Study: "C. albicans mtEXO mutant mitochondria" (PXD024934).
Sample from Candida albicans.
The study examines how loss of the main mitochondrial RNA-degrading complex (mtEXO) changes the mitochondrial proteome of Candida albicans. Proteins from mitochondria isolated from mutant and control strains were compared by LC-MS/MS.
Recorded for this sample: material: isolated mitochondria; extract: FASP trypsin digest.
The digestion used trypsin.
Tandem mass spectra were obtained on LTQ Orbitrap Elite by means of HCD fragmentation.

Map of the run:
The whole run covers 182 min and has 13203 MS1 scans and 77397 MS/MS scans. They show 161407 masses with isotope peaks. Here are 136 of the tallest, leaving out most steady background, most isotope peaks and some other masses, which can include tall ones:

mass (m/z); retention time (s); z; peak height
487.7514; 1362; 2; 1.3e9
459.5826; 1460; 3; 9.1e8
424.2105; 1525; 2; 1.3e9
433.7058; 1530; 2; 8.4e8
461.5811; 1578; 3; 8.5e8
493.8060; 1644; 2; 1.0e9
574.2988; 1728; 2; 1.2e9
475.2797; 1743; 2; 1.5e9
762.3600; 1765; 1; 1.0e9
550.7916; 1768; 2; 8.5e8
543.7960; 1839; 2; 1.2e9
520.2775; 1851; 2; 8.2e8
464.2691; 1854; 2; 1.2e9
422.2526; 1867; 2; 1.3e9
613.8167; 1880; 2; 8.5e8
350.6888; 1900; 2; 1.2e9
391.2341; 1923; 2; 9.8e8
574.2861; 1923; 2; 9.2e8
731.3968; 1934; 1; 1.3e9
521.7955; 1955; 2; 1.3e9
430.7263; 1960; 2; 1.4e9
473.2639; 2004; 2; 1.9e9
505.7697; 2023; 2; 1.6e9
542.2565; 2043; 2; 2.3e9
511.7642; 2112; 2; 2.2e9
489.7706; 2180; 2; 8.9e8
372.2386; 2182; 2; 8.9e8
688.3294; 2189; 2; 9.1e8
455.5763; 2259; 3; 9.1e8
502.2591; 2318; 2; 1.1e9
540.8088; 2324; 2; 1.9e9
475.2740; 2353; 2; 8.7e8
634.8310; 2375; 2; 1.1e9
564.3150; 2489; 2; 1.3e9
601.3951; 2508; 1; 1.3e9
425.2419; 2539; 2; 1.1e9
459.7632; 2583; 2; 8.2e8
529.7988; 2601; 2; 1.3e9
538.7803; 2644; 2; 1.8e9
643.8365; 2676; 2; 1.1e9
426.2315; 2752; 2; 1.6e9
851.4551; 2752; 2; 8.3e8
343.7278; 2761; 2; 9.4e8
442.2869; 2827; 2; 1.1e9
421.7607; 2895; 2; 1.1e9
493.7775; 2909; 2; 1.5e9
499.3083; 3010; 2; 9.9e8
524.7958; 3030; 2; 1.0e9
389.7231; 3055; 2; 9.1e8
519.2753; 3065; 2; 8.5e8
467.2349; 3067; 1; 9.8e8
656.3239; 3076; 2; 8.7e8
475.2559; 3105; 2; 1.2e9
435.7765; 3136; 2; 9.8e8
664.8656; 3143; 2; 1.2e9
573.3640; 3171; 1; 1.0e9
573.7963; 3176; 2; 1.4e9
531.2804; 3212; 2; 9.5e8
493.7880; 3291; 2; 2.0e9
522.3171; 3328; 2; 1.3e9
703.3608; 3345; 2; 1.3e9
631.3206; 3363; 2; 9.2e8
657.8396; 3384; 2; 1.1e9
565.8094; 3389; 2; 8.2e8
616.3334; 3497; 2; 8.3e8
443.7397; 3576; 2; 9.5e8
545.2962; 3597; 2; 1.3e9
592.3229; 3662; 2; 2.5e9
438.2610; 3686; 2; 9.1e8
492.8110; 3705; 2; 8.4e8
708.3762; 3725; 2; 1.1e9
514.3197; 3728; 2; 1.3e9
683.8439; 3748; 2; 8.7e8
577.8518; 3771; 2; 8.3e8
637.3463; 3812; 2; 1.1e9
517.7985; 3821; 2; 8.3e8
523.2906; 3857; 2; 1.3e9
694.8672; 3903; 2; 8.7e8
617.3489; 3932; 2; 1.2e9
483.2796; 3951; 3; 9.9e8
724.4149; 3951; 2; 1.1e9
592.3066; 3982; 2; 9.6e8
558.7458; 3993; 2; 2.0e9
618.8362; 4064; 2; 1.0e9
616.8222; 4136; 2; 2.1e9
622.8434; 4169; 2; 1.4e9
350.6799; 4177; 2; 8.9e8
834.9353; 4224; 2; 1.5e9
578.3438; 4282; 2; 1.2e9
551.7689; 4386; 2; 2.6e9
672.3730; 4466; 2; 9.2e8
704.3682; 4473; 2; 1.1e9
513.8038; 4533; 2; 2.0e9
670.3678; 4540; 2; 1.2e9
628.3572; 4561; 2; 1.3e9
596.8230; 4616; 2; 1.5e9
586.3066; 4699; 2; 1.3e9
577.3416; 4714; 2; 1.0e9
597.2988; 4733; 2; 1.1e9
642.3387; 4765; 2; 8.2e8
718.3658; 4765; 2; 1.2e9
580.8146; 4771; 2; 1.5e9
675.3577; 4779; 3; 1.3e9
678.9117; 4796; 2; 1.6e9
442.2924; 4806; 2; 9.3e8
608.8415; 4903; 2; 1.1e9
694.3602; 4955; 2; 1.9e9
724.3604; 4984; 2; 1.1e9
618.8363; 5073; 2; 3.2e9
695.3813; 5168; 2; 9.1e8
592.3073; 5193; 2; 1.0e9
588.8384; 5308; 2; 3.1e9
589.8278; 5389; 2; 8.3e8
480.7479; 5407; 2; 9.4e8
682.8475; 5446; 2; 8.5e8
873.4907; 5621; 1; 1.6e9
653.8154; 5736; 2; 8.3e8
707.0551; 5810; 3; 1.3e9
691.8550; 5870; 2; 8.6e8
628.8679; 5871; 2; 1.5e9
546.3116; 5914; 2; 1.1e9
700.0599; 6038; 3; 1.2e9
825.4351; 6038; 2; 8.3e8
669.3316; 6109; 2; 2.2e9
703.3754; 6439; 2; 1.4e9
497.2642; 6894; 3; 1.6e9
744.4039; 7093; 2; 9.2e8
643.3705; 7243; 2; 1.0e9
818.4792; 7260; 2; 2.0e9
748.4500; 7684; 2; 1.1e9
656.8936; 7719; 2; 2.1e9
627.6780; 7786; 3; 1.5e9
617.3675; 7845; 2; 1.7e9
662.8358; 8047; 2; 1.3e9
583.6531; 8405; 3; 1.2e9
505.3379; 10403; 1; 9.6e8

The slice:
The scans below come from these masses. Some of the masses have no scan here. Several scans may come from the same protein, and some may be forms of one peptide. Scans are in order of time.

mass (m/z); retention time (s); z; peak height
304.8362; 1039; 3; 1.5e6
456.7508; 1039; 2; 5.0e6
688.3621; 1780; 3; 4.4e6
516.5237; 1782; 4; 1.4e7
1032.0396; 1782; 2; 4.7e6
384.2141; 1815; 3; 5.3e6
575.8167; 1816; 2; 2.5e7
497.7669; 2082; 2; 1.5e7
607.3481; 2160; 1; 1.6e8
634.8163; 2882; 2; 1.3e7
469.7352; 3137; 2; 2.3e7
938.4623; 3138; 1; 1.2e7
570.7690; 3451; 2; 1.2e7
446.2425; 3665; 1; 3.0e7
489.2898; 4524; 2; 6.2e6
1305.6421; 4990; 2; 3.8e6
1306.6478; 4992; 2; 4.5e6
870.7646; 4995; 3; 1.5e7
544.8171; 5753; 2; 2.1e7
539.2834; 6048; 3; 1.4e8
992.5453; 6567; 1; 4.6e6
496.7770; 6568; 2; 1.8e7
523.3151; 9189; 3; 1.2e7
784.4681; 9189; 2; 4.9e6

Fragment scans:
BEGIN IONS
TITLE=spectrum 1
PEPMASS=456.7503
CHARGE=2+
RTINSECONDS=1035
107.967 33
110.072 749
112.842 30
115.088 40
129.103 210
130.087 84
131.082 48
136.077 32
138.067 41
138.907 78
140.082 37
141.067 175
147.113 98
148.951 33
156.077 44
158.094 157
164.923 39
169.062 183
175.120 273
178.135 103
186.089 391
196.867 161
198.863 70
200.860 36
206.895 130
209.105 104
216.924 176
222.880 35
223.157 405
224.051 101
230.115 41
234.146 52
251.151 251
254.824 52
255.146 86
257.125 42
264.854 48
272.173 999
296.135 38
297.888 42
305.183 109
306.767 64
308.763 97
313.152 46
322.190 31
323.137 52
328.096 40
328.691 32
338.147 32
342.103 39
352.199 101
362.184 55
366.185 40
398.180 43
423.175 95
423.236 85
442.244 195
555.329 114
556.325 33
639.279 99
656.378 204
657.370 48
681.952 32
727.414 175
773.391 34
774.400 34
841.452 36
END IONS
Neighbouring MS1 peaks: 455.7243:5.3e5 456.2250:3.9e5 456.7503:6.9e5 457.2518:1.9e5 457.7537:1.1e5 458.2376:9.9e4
Peak labels: y1 +K 147.11; y2 +S 234.15; y3 +A 305.18; y4 +H 442.24; y5 +I 555.33; y6 +T 656.38; y6++ 328.69; y7 +A 727.41; y8 +N 841.45; b2 +AN 186.09; b3 +A 257.13; y1-H2O 129.10; y1-NH3 130.09; b2-NH3 169.06; a2 158.09; int HAS 296.14; int IHA 322.19; int TIH 352.20; int ATIH 423.24; immonium H 110.07
Peptide call: ANATIHASK (99%)
Source protein: J domain-containing protein (CAALFM_C405810WA, Q5A441)

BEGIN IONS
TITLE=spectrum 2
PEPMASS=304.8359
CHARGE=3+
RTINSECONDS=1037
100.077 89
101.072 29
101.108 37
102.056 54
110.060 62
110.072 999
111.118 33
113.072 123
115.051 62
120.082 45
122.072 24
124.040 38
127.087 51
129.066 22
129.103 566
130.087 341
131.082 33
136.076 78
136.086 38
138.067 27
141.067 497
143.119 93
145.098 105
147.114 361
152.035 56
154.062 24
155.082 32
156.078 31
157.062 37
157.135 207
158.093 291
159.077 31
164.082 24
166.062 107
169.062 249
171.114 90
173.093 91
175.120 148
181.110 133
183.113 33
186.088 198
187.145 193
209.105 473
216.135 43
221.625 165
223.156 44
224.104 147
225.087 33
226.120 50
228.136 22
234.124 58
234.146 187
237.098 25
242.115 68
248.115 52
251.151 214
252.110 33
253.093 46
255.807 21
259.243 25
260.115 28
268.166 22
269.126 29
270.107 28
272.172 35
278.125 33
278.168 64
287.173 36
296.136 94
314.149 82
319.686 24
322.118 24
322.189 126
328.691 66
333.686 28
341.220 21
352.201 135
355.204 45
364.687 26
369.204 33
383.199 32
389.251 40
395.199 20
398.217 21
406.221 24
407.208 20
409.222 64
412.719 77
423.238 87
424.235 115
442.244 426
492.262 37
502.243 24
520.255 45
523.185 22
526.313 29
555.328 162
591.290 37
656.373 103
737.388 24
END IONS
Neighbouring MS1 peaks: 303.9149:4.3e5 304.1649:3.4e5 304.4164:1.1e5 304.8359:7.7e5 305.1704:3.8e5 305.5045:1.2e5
Same neutral mass as scan 1, at another charge and at about the same time. Recurring here: that scan's b2, y1, y2, y4, y5, y6 and y6++.
Peak labels: y1 +K 147.11; y2 +S 234.15; y4 +HA 442.24; y4++ 221.63; y5 +I 555.33; y5++ 278.17; y6 +T 656.37; y6++ 328.69; b2 +AN 186.09; y1-H2O 129.10; y1-NH3 130.09; y2-H2O 216.14; y3-H2O 287.17; y4-H2O 424.24; y6-H2O++ 319.69; y7-H2O++ 355.20; y8-NH3++ 412.72; b2-NH3 169.06; b6-NH3 591.29; a2 158.09; int AS-CO 131.08; int AS-H2O 141.07; int AT-CO 145.10; int AT-H2O 155.08; int AS 159.08; int AT 173.09; int HA-CO 181.11; int HA 209.11; int IH-CO 223.16; int IH 251.15; int HAS-H2O 278.13; int HAS 296.14; int IHA 322.19; int TIH 352.20; int IHAS 409.22; int ATIH 423.24; immonium K 101.11; immonium H 110.07
Peptide call: ANATIHASK (99%)
Source protein: J domain-containing protein (CAALFM_C405810WA, Q5A441)

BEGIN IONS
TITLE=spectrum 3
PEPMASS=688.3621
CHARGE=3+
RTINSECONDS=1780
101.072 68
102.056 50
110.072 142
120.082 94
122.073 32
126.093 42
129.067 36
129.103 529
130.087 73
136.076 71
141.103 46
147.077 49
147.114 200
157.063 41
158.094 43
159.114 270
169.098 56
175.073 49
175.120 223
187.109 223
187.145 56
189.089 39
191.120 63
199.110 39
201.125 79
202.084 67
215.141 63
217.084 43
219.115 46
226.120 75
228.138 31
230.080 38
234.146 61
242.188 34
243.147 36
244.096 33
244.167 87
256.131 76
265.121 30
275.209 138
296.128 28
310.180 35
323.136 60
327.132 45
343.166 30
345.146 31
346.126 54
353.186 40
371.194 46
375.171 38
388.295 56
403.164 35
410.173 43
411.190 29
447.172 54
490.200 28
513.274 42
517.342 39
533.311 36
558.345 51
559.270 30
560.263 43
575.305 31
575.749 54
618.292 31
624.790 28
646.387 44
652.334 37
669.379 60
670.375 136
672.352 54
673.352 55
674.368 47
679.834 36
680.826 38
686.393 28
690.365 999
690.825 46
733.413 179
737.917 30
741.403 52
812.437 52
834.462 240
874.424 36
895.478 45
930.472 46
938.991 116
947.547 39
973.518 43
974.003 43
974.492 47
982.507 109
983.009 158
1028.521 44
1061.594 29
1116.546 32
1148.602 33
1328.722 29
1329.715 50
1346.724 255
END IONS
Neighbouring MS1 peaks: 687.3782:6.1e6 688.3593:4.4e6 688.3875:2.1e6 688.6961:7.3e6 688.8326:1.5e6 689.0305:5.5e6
Peak labels: y1 +K 147.11; y2 +K 275.21; y3 +I 388.30; y4 +E 517.34; y5 +E 646.39; y6 +S 733.41; y7 +T 834.46; y8 +L 947.55; y9 +N 1061.59; y12 +PTS 1346.72; y13++ +K 737.92; y16++ +SNN 895.48; y17++ +S 938.99; y18++ +S 982.51; b2 +VS 187.11; b11 1116.55; y1-H2O 129.10; y1-NH3 130.09; y12-H2O 1328.72; y17-NH3++ 930.47; y18-NH3++ 974.00; b2-H2O 169.10; b3-H2O 256.13; b4-H2O 343.17; a2 159.11; int SEE 346.13; int TSEE 447.17; int PTSNL 513.27; immonium E 102.06; y18++ isotope 983.01
Peptide call: VSSSNNKPTSNLTSEEIKK (99%)
Source protein: J domain-containing protein (CAALFM_C405810WA, Q5A441)

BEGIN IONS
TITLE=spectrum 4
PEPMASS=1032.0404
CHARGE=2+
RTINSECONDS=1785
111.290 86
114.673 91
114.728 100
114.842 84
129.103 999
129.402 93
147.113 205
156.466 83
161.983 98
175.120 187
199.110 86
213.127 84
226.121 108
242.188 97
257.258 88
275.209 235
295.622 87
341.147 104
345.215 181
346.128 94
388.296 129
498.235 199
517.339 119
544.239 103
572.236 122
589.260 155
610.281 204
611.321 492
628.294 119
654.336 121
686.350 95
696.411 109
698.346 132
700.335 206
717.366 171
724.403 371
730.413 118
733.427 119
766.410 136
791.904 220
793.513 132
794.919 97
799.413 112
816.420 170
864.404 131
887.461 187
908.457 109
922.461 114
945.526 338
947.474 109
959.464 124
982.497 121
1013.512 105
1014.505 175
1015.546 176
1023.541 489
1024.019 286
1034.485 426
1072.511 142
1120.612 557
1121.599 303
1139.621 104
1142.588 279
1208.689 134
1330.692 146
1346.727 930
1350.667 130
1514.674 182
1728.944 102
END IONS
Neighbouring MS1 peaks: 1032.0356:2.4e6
Same neutral mass as scan 3, in a different charge state and at about the same time. The peaks in common include that scan's y1, y2, y3, y4, y12 and y18++.
Peak labels: y1 +K 147.11; y2 +K 275.21; y3 +I 388.30; y4 +E 517.34; y12 1346.73; y14++ +NK 794.92; y18++ 982.50; b6 589.26; b7 +K 717.37; y1-H2O 129.10; b6-NH3 572.24; b7-NH3 700.34; precursor-NH3++ 1023.54; int SEE 346.13
Peptide call: VSSSNNKPTSNLTSEEIKK (90%)
Source protein: J domain-containing protein (CAALFM_C405810WA, Q5A441)

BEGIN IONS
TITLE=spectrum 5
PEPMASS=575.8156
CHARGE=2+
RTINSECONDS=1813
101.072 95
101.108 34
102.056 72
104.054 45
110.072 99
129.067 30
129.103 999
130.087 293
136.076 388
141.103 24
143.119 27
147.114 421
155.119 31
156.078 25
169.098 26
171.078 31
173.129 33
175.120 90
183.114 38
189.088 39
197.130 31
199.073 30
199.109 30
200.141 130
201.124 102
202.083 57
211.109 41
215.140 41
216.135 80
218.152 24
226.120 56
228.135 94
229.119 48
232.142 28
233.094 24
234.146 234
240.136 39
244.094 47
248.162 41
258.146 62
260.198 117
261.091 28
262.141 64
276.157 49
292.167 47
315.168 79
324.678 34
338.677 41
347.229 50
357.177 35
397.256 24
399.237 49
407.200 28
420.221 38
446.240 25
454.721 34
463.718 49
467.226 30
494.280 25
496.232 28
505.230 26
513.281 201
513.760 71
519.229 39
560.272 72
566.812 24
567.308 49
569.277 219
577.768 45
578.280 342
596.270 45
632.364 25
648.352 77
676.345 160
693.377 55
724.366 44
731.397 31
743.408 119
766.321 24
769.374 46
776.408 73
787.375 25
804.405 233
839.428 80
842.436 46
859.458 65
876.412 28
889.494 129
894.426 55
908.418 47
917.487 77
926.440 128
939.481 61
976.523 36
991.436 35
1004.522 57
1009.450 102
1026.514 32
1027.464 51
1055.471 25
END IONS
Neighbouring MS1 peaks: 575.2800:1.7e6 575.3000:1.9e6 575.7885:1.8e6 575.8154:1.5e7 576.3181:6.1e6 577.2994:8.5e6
Peak labels: y1 +K 147.11; y2 +S 234.15; y3 +L 347.23; b3 +RIE 399.24; b4 +N 513.28; b5 +Y 676.35; b5++ 338.68; b6 +Q 804.41; b7 +L 917.49; b8 +S 1004.52; y1-H2O 129.10; y1-NH3 130.09; y2-H2O 216.14; y8-H2O 976.52; b6-NH3 787.38; a5 648.35; a6 776.41; a7 889.49; precursor-H2O++ 566.81; precursor-NH3++ 567.31; int IEN 357.18; immonium Q 101.07; immonium K 101.11; immonium E 102.06; immonium Y 136.08
Peptide call: RIENYQLSK (85%) / another sequence or form (15%)
Source protein: J domain-containing protein (CAALFM_C405810WA, Q5A441)

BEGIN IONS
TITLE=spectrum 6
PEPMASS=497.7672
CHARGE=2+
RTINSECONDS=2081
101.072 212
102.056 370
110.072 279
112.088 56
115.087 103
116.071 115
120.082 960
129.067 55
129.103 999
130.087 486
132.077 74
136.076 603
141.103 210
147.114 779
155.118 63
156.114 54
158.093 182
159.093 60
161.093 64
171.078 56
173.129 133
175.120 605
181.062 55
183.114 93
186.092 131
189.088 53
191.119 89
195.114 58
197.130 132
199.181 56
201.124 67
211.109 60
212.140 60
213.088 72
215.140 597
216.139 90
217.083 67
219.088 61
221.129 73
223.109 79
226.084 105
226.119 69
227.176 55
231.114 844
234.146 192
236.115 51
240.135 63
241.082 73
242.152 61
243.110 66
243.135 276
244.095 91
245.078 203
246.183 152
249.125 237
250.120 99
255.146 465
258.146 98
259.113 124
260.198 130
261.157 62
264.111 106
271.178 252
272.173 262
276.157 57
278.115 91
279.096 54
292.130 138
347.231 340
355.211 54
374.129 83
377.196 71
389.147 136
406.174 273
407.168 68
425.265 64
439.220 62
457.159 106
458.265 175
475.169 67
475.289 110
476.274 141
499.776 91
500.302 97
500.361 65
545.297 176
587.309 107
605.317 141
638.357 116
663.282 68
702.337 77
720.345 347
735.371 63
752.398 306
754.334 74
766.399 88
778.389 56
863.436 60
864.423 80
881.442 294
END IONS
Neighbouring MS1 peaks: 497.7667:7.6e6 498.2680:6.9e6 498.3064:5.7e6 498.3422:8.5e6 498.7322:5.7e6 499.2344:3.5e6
Against scan 5, the neutral mass is about 156.10 Da lighter. Shared peaks include scan 5's y1, y2 and y3. Shifted by that mass: that scan's b3 to 243.14 (b2 here).
Peak labels: y1 +K 147.11; y2 +S 234.15; y3 +L 347.23; y4 +Q 475.29; y5 +Y 638.36; y6 +N 752.40; y7 +E 881.44; b2 +IE 243.14; y1-H2O 129.10; y1-NH3 130.09; y2-H2O 216.14; y4-NH3 458.27; y6-NH3 735.37; y7-H2O 863.44; a2 215.14; int NYQ 406.17; immonium Q 101.07; immonium E 102.06; immonium Y 136.08
Peptide call: IENYQLSK (99%)
Source protein: J domain-containing protein (CAALFM_C405810WA, Q5A441)

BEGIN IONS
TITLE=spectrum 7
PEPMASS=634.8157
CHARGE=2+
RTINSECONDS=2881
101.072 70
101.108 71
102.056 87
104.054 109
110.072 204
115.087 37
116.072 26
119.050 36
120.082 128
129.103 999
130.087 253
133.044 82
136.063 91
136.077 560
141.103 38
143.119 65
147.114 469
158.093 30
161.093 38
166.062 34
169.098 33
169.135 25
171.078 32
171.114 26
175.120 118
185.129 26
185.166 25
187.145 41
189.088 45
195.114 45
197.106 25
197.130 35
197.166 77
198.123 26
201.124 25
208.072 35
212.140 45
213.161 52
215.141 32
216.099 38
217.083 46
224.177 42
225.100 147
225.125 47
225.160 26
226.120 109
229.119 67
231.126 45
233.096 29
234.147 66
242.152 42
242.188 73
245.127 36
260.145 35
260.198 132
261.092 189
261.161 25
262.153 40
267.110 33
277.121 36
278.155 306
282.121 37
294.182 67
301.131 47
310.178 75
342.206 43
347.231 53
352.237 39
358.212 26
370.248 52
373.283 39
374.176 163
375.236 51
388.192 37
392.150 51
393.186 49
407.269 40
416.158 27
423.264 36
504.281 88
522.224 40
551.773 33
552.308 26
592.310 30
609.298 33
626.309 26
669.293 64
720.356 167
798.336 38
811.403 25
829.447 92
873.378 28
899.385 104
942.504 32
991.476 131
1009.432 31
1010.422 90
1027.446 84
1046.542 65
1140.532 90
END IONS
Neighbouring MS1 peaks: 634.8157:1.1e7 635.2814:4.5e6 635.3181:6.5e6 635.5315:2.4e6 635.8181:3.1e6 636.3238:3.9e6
Peak labels: y1 +K 147.11; y2 +M 278.16; y3 +D 393.19; y4 +E 522.22; y5 +F 669.29; y6 +E 798.34; y7 +T 899.39; y8 +Q 1027.45; y9 +L 1140.53; b2 +KL 242.19; b3 +Q 370.25; b8 991.48; y1-H2O 129.10; y1-NH3 130.09; y2-H2O 260.15; y8-H2O 1009.43; y8-NH3 1010.42; b2-H2O 224.18; b2-NH3 225.16; b3-H2O 352.24; a1 101.11; precursor-NH3++ 626.31; int FED 392.15; immonium Q 101.07; immonium E 102.06; immonium M 104.05; immonium F 120.08
Peptide call: KLQTEFEDMK (99%)
Source protein: J domain-containing protein (CAALFM_C405810WA, Q5A441)

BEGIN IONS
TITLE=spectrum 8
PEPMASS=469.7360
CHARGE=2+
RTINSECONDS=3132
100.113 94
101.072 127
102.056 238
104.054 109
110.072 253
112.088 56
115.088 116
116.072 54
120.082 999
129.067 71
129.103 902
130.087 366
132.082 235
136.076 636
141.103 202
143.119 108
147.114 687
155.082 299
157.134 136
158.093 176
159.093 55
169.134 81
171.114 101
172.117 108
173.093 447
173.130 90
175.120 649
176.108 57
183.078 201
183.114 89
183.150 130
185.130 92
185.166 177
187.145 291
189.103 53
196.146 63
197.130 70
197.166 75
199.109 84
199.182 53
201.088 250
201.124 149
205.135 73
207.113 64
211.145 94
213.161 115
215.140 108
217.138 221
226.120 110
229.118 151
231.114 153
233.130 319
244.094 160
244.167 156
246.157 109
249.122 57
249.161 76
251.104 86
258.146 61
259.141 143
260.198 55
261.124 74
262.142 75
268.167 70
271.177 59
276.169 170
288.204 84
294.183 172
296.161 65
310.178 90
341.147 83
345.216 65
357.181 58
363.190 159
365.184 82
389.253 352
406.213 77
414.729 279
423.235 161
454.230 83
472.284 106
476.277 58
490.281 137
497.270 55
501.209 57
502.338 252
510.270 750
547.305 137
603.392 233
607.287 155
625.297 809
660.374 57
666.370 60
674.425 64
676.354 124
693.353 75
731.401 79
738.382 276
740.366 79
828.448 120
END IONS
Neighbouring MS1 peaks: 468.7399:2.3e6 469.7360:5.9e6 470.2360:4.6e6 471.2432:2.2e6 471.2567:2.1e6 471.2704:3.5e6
Peak labels: y1 +R 175.12; y2 +T 276.17; y3 +F 423.24; y4 +S 510.27; y5 +D 625.30; y6 +L 738.38; b2 +EA 201.09; y1-NH3 158.09; y2-NH3 259.14; y3-NH3 406.21; y5-H2O 607.29; b2-H2O 183.08; b3-H2O 296.16; a1 102.06; a2 173.09; immonium R-NH3 112.09; immonium F 120.08
Peptide call: EALDSFTR (99%)
Source protein: J domain-containing protein (CAALFM_C405810WA, Q5A441)

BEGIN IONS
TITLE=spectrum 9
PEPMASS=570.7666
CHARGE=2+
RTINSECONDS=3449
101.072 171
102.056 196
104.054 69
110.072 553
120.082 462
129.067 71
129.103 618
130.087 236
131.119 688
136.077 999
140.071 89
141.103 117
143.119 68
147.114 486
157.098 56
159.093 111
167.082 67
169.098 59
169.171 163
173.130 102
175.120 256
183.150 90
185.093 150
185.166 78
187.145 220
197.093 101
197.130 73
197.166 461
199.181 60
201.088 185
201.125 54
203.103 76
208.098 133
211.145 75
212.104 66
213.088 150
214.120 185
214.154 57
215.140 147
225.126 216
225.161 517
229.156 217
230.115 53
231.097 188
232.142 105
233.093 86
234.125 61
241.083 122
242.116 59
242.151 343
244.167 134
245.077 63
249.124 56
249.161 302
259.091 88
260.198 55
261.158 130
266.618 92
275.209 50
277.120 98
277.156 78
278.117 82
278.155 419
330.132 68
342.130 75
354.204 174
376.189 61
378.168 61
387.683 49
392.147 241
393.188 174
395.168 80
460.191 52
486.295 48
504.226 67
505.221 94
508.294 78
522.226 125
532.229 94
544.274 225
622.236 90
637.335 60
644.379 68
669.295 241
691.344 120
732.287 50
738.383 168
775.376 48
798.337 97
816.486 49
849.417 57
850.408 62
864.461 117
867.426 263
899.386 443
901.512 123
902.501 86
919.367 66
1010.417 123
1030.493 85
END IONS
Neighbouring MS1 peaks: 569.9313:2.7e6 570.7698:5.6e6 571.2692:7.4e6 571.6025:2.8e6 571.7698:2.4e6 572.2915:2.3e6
Against scan 7, the neutral mass is about 128.10 Da lighter. Recurring here: scan 7's y1, y2, y4, y5, y6 and y7. Shifted by that mass: scan 7's b3 to 242.15 (b2 here).
Peak labels: y1 +K 147.11; y2 +M 278.16; y4 +ED 522.23; y5 +F 669.30; y6 +E 798.34; y7 +T 899.39; b2 +LQ 242.15; y1-H2O 129.10; y1-NH3 130.09; y8-NH3 1010.42; y8-H2O++ 505.22; b2-NH3 225.13; a2 214.15; int TEF 378.17; int FED 392.15; immonium Q 101.07; immonium E 102.06; immonium M 104.05; immonium F 120.08
Peptide call: LQTEFEDMK (99%)
Source protein: J domain-containing protein (CAALFM_C405810WA, Q5A441)

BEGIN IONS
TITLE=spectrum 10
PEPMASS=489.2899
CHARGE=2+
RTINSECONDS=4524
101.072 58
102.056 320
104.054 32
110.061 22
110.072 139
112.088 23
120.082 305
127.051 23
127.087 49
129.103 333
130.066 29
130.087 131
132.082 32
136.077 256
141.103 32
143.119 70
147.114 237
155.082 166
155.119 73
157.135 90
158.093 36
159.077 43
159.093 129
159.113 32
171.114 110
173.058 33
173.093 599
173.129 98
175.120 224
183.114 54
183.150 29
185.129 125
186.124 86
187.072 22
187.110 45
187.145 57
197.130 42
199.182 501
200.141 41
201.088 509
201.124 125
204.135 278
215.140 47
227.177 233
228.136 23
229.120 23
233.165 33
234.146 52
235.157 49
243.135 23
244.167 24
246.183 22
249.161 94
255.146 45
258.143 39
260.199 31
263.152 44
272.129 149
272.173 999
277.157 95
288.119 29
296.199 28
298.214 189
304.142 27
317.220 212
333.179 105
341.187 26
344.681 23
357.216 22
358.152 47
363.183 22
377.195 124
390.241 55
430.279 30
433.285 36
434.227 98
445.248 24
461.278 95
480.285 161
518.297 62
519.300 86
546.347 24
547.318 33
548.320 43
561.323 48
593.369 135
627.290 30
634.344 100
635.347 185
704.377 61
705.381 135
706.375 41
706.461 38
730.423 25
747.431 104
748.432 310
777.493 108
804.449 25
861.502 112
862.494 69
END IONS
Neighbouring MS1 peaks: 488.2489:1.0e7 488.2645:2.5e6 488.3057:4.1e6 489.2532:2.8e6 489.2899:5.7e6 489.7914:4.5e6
Peak labels: y1 +K 147.11; y2 +G 204.14; y3 +I 317.22; y4 +Y 480.29; y5 +L 593.37; y7 +AL 777.49; b2 +AE 201.09; b3 +A 272.13; y1-H2O 129.10; y1-NH3 130.09; y2-H2O 186.12; y2-NH3 187.11; a2 173.09; int ALL 298.21; int LLY 390.24; int ALLY 461.28; immonium E 102.06; immonium Y 136.08
Peptide call: AEALLYIGK (99%)
Source protein: J domain-containing protein (CAALFM_C405810WA, Q5A441)

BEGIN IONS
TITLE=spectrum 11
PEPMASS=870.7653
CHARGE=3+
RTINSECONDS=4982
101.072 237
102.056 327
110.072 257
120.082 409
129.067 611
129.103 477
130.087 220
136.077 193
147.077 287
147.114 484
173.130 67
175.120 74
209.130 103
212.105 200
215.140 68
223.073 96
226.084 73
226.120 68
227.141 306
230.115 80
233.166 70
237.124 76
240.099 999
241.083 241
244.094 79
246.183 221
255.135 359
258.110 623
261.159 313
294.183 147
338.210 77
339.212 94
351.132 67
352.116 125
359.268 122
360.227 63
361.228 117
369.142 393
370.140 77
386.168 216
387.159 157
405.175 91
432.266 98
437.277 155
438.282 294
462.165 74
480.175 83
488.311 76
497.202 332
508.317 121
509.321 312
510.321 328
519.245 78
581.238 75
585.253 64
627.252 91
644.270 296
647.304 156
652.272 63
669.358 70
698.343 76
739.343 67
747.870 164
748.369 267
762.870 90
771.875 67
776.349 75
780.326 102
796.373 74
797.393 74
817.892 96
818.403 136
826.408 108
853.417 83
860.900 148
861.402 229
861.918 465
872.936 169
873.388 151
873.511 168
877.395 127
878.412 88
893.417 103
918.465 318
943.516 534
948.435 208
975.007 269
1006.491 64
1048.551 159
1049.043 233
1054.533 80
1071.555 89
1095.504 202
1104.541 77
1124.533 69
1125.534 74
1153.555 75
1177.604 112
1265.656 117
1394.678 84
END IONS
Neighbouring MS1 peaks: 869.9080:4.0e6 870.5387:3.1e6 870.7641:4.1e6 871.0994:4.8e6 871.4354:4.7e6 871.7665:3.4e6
Peak labels: y1 +K 147.11; y2 +V 246.18; y3 +L 359.27; y4 +E 488.31; y8 943.52; y11 +GHQ 1265.66; y14++ +QEE 826.41; y15++ +A 861.92; y16++ +L 918.47; y17++ +L 975.01; y18++ +F 1048.55; b2 +EQ 258.11; y1-H2O 129.10; y1-NH3 130.09; y14-NH3++ 817.89; y15-NH3++ 853.42; b2-H2O 240.10; b2-NH3 241.08; b3-H2O 369.14; b4-H2O 497.20; b5-H2O 644.27; a1 102.06; a2 230.12; int QP 226.12; int QEQ 386.17; int PTQEE 585.25; int PTQEEL 698.34; immonium Q 101.07; immonium H 110.07; immonium F 120.08; y18++ isotope 1049.04
Peptide call: EQEQFLLAQEEGHQPTQEELVK (99%)
Source protein: J domain-containing protein (CAALFM_C405810WA, Q5A441)

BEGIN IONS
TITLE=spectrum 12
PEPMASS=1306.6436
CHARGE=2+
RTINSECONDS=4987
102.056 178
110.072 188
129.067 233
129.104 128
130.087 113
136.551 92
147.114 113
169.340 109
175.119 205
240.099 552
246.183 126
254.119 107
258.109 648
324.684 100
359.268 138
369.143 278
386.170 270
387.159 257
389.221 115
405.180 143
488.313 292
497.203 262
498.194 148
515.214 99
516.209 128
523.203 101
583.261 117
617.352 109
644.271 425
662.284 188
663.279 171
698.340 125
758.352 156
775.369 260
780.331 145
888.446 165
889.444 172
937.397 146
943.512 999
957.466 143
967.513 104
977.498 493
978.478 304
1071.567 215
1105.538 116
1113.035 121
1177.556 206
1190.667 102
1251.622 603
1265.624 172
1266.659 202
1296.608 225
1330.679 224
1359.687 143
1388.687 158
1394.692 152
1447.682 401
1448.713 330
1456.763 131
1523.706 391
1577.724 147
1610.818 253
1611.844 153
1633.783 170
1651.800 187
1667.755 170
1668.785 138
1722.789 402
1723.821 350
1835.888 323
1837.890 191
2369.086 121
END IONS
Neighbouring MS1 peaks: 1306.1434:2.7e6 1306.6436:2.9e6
Peak labels: y1 +K 147.11; y2 +V 246.18; y3 +L 359.27; y4 +E 488.31; y5 +E 617.35; y8 +PTQ 943.51; y9 +Q 1071.57; y11 +GH 1265.62; y12 +E 1394.69; y13 +E 1523.71; y14 +Q 1651.80; y16 +LA 1835.89; b2 +EQ 258.11; b4 +EQ 515.21; b5 +F 662.28; b6 +L 775.37; b7 +L 888.45; b14 1667.76; y1-H2O 129.10; y1-NH3 130.09; y14-H2O 1633.78; b2-H2O 240.10; b3-H2O 369.14; b4-H2O 497.20; b5-H2O 644.27; a1 102.06; precursor-H2O++ 1296.61; int QEQ 386.17; int QFL 389.22; int EQF 405.18; int PTQEEL 698.34; immonium H 110.07; b7 isotope 889.44
Peptide call: EQEQFLLAQEEGHQPTQEELVK picked at isotope +2 (98%)
Source protein: J domain-containing protein (CAALFM_C405810WA, Q5A441)

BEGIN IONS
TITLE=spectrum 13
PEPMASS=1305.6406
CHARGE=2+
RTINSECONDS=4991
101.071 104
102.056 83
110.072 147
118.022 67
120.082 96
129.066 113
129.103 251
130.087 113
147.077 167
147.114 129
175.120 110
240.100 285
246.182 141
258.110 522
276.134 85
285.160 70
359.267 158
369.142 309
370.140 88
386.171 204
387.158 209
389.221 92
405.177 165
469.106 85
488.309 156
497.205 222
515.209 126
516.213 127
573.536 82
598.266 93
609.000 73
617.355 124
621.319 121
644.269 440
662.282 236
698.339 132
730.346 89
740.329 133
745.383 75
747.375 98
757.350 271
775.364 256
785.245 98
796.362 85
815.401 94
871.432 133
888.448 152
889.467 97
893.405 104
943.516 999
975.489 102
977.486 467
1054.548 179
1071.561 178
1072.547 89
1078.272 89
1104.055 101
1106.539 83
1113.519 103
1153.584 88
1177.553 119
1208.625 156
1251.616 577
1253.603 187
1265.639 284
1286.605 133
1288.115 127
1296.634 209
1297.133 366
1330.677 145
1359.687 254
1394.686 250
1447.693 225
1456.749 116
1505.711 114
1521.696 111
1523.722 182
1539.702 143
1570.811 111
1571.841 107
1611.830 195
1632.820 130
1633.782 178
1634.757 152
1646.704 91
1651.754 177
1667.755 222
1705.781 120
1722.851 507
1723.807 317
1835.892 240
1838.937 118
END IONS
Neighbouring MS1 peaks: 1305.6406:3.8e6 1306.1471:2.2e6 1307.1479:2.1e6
Same neutral mass as scan 11, in a different charge state and at about the same time. Shared peaks include that scan's b2, y1, y2, y3, y4, y8 and y11.
Peak labels: y1 +K 147.11; y2 +V 246.18; y3 +L 359.27; y4 +E 488.31; y5 +E 617.36; y8 +PTQ 943.52; y9 +Q 1071.56; y10 +H 1208.63; y11 +G 1265.64; y12 +E 1394.69; y13 +E 1523.72; y15 +AQ 1722.85; y16 +L 1835.89; b2 +EQ 258.11; b3 +E 387.16; b4 +Q 515.21; b5 +F 662.28; b6 +L 775.36; b7 +L 888.45; b13 1539.70; b14 +Q 1667.76; y1-H2O 129.10; y1-NH3 130.09; y9-NH3 1054.55; y13-H2O 1505.71; y14-H2O 1633.78; y14-NH3 1634.76; y15-NH3 1705.78; y19-NH3++ 1104.06; b2-H2O 240.10; b3-H2O 369.14; b4-H2O 497.21; b5-H2O 644.27; b6-H2O 757.35; b7-NH3 871.43; b13-H2O 1521.70; a1 102.06; precursor-H2O++ 1296.63; precursor-NH3++ 1297.13; int QF 276.13; int QEQ 386.17; int QFL 389.22; int EQF 405.18; int PTQEEL 698.34; immonium Q 101.07; immonium H 110.07; immonium F 120.08
Peptide call: EQEQFLLAQEEGHQPTQEELVK (99%)
Source protein: J domain-containing protein (CAALFM_C405810WA, Q5A441)

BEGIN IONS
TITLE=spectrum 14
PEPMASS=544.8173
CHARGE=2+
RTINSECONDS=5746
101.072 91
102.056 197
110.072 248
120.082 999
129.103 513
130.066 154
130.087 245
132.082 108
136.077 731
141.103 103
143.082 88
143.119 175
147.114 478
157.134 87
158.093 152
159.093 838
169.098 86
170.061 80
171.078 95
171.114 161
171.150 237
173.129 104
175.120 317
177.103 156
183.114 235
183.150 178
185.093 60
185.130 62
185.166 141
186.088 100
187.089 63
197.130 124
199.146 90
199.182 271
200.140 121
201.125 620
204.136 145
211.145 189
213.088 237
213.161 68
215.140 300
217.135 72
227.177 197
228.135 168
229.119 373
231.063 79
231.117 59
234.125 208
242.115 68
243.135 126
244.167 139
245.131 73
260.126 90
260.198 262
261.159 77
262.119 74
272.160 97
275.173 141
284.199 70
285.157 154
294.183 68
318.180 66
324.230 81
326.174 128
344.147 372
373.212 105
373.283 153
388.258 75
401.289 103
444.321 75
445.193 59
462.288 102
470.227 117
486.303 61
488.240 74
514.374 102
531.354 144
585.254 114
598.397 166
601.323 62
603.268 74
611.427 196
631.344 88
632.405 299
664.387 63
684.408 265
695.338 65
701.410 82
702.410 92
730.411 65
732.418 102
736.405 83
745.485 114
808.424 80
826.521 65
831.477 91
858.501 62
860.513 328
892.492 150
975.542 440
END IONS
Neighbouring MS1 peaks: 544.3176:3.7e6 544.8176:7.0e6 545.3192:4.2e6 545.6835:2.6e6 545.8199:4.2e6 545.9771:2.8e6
Peak labels: y1 +K 147.11; y2 +L 260.20; y3 +L 373.28; y4 +A 444.32; y5 +S 531.35; y6 +T 632.41; y7 +L 745.49; y8 +D 860.51; y9 +D 975.54; b2 +ID 229.12; b3 +D 344.15; y1-H2O 129.10; y1-NH3 130.09; a2 201.13; int TSA-H2O 242.12; int TSA 260.13; int SAL 272.16; int LTSA 373.21; int DDLT 445.19
Peptide call: IDDLTSALLK (99%)
Source protein: J domain-containing protein (CAALFM_C405810WA, Q5A441)

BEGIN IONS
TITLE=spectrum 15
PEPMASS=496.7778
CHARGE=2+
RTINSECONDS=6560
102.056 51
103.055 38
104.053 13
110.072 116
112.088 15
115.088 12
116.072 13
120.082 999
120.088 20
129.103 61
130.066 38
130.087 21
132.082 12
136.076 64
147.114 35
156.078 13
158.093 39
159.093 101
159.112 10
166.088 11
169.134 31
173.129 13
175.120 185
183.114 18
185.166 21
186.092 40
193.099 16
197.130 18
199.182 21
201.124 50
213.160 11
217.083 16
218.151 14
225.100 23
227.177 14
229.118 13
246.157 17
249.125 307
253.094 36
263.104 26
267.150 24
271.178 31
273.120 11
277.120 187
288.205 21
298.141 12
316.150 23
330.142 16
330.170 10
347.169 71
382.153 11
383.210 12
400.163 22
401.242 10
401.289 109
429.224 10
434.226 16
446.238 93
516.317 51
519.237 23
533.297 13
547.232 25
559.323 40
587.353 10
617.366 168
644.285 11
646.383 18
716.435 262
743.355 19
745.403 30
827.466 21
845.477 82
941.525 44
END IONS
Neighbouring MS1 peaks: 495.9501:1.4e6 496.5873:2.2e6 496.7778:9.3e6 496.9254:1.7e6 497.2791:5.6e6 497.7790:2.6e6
Peak labels: y1 +R 175.12; y2 +L 288.21; y3 +I 401.29; y4 +D 516.32; y5 +T 617.37; y6 +V 716.44; y7 +E 845.48; b2 +FE 277.12; y1-NH3 158.09; y2-NH3 271.18; y7-H2O 827.47; a2 249.13; int VT-CO 173.13; int VT-H2O 183.11; int IL-CO 199.18; int VT 201.12; int TD 217.08; int IL 227.18; int EV 229.12; int VTD-H2O 298.14; int VTD 316.15; int EVT 330.17; immonium E 102.06; immonium R-NH3 112.09; immonium F 120.08
Peptide call: FEVTDILR (99%)
Source protein: J domain-containing protein (CAALFM_C405810WA, Q5A441)
Another precursor seems to contribute: FFDHPVWLVGDR (3+, m/z 496.59): y3 347.17; y4 446.24; b4 547.23; y5 559.32; b5 644.29; b6 743.36; y6 745.40; y8 941.53

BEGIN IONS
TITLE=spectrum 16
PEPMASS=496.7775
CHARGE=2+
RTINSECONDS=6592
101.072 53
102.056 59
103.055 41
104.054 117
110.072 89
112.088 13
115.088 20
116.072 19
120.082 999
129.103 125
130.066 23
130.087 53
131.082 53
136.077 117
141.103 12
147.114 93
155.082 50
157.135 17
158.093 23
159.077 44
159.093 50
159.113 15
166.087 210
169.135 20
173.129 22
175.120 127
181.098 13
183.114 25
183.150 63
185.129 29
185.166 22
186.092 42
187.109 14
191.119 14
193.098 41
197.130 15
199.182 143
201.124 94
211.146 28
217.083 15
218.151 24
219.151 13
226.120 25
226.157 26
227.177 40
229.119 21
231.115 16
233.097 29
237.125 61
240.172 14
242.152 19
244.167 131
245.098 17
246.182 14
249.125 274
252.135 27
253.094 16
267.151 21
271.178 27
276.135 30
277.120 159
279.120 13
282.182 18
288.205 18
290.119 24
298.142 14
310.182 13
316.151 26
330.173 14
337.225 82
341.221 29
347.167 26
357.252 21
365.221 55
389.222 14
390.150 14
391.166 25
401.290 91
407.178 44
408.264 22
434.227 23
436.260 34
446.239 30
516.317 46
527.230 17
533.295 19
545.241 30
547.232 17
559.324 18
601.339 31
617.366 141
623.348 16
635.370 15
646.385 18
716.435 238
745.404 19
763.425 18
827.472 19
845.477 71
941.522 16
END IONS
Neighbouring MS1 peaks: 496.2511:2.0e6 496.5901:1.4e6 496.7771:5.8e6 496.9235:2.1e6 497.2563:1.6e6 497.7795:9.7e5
The same precursor as scan 15. The peaks in common include scan 15's b2, y1, y2, y3, y4, y5, y6 and y7.
Peak labels: y1 +R 175.12; y2 +L 288.21; y3 +I 401.29; y4 +D 516.32; y5 +T 617.37; y6 +V 716.44; y7 +E 845.48; b2 +FE 277.12; y1-NH3 158.09; y2-NH3 271.18; y7-H2O 827.47; a2 249.13; int VT-CO 173.13; int VT-H2O 183.11; int IL-CO 199.18; int VT 201.12; int TD 217.08; int IL 227.18; int EV 229.12; int VTD-H2O 298.14; int VTD 316.15; immonium E 102.06; immonium R-NH3 112.09; immonium F 120.08
Peptide call: FEVTDILR (99%)
Source protein: J domain-containing protein (CAALFM_C405810WA, Q5A441)

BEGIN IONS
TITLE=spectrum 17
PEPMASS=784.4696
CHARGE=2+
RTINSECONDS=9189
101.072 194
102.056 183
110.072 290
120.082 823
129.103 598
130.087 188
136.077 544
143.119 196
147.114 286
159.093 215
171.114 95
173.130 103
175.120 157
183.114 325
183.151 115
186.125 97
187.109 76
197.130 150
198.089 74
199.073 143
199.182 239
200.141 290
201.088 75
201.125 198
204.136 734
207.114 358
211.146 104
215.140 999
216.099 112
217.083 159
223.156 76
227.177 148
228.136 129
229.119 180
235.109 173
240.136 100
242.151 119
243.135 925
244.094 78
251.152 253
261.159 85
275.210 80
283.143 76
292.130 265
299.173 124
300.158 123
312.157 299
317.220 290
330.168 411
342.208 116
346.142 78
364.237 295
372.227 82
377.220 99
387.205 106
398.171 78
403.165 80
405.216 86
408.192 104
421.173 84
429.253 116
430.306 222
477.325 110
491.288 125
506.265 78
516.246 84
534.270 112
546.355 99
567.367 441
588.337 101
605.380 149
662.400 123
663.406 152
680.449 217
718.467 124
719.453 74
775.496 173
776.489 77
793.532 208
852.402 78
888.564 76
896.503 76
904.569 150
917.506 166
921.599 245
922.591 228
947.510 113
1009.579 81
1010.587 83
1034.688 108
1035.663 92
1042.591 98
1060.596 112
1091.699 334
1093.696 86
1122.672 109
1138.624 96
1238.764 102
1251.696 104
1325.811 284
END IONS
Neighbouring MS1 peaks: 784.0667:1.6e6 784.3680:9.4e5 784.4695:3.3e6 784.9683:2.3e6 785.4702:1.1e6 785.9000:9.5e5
Peak labels: y1 +K 147.11; y2 +G 204.14; y3 +I 317.22; y4 +L 430.31; y5 +H 567.37; y6 +L 680.45; y7 +L 793.53; y8 +Q 921.60; y9 +I 1034.69; y10 +G 1091.70; y10++ 546.36; y11 +F 1238.76; y12 +S 1325.81; y12++ 663.41; b2 +IE 243.14; b3 +S 330.17; b10 1138.62; y1-H2O 129.10; y1-NH3 130.09; y2-H2O 186.13; y2-NH3 187.11; y8-NH3 904.57; b3-H2O 312.16; b5-H2O 516.25; a2 215.14; int GI-CO 143.12; int GI 171.11; int ES-H2O 199.07; int LL-CO 199.18; int SF-CO 207.11; int ES 217.08; int LH-CO 223.16; int LL 227.18; int SF 235.11; int IQ 242.15; int LH 251.15; int SFG 292.13; int GIQ 299.17; int LLH 364.24; int SFGI 405.22; int ESFG 421.17; int LLHL 477.33; immonium Q 101.07; immonium E 102.06; immonium H 110.07; immonium F 120.08
Peptide call: IESFGIQLLHLIGK (99%)
Source protein: J domain-containing protein (CAALFM_C405810WA, Q5A441)

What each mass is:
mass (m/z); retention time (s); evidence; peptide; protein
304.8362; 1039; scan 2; ANATIHASK; J domain-containing protein (Q5A441)
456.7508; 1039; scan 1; ANATIHASK; J domain-containing protein (Q5A441)
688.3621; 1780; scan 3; VSSSNNKPTSNLTSEEIKK; J domain-containing protein (Q5A441)
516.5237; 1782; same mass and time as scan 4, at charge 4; VSSSNNKPTSNLTSEEIKK; J domain-containing protein (Q5A441)
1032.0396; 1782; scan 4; VSSSNNKPTSNLTSEEIKK; J domain-containing protein (Q5A441)
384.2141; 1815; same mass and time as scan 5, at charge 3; RIENYQLSK; J domain-containing protein (Q5A441)
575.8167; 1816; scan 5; RIENYQLSK; J domain-containing protein (Q5A441)
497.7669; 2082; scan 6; IENYQLSK; J domain-containing protein (Q5A441)
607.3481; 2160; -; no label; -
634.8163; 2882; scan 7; KLQTEFEDMK; J domain-containing protein (Q5A441)
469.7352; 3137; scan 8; EALDSFTR; J domain-containing protein (Q5A441)
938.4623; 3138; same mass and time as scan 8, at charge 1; EALDSFTR; J domain-containing protein (Q5A441)
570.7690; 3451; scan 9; LQTEFEDMK; J domain-containing protein (Q5A441)
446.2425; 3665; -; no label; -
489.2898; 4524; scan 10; AEALLYIGK; J domain-containing protein (Q5A441)
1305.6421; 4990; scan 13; EQEQFLLAQEEGHQPTQEELVK; J domain-containing protein (Q5A441)
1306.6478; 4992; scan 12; EQEQFLLAQEEGHQPTQEELVK picked at isotope +2; J domain-containing protein (Q5A441)
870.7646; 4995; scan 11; EQEQFLLAQEEGHQPTQEELVK; J domain-containing protein (Q5A441)
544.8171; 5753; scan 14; IDDLTSALLK; J domain-containing protein (Q5A441)
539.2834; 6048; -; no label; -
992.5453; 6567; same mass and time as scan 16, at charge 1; FEVTDILR; J domain-containing protein (Q5A441)
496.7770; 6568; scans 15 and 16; FEVTDILR; J domain-containing protein (Q5A441)
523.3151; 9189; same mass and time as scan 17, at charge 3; IESFGIQLLHLIGK; J domain-containing protein (Q5A441)
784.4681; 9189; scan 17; IESFGIQLLHLIGK; J domain-containing protein (Q5A441)

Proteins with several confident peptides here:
- Scans 1, 2, 3, 4, 5, 6, 7, 8, 9, 10, 11, 12, 13, 14, 15, 16 and 17: 12 peptides of J domain-containing protein (CAALFM_C405810WA, Q5A441). These scans cover residues 168-186, 215-233, 237-268, 274-282, 323-344, 366-373 and 394-402 of its 461 residues.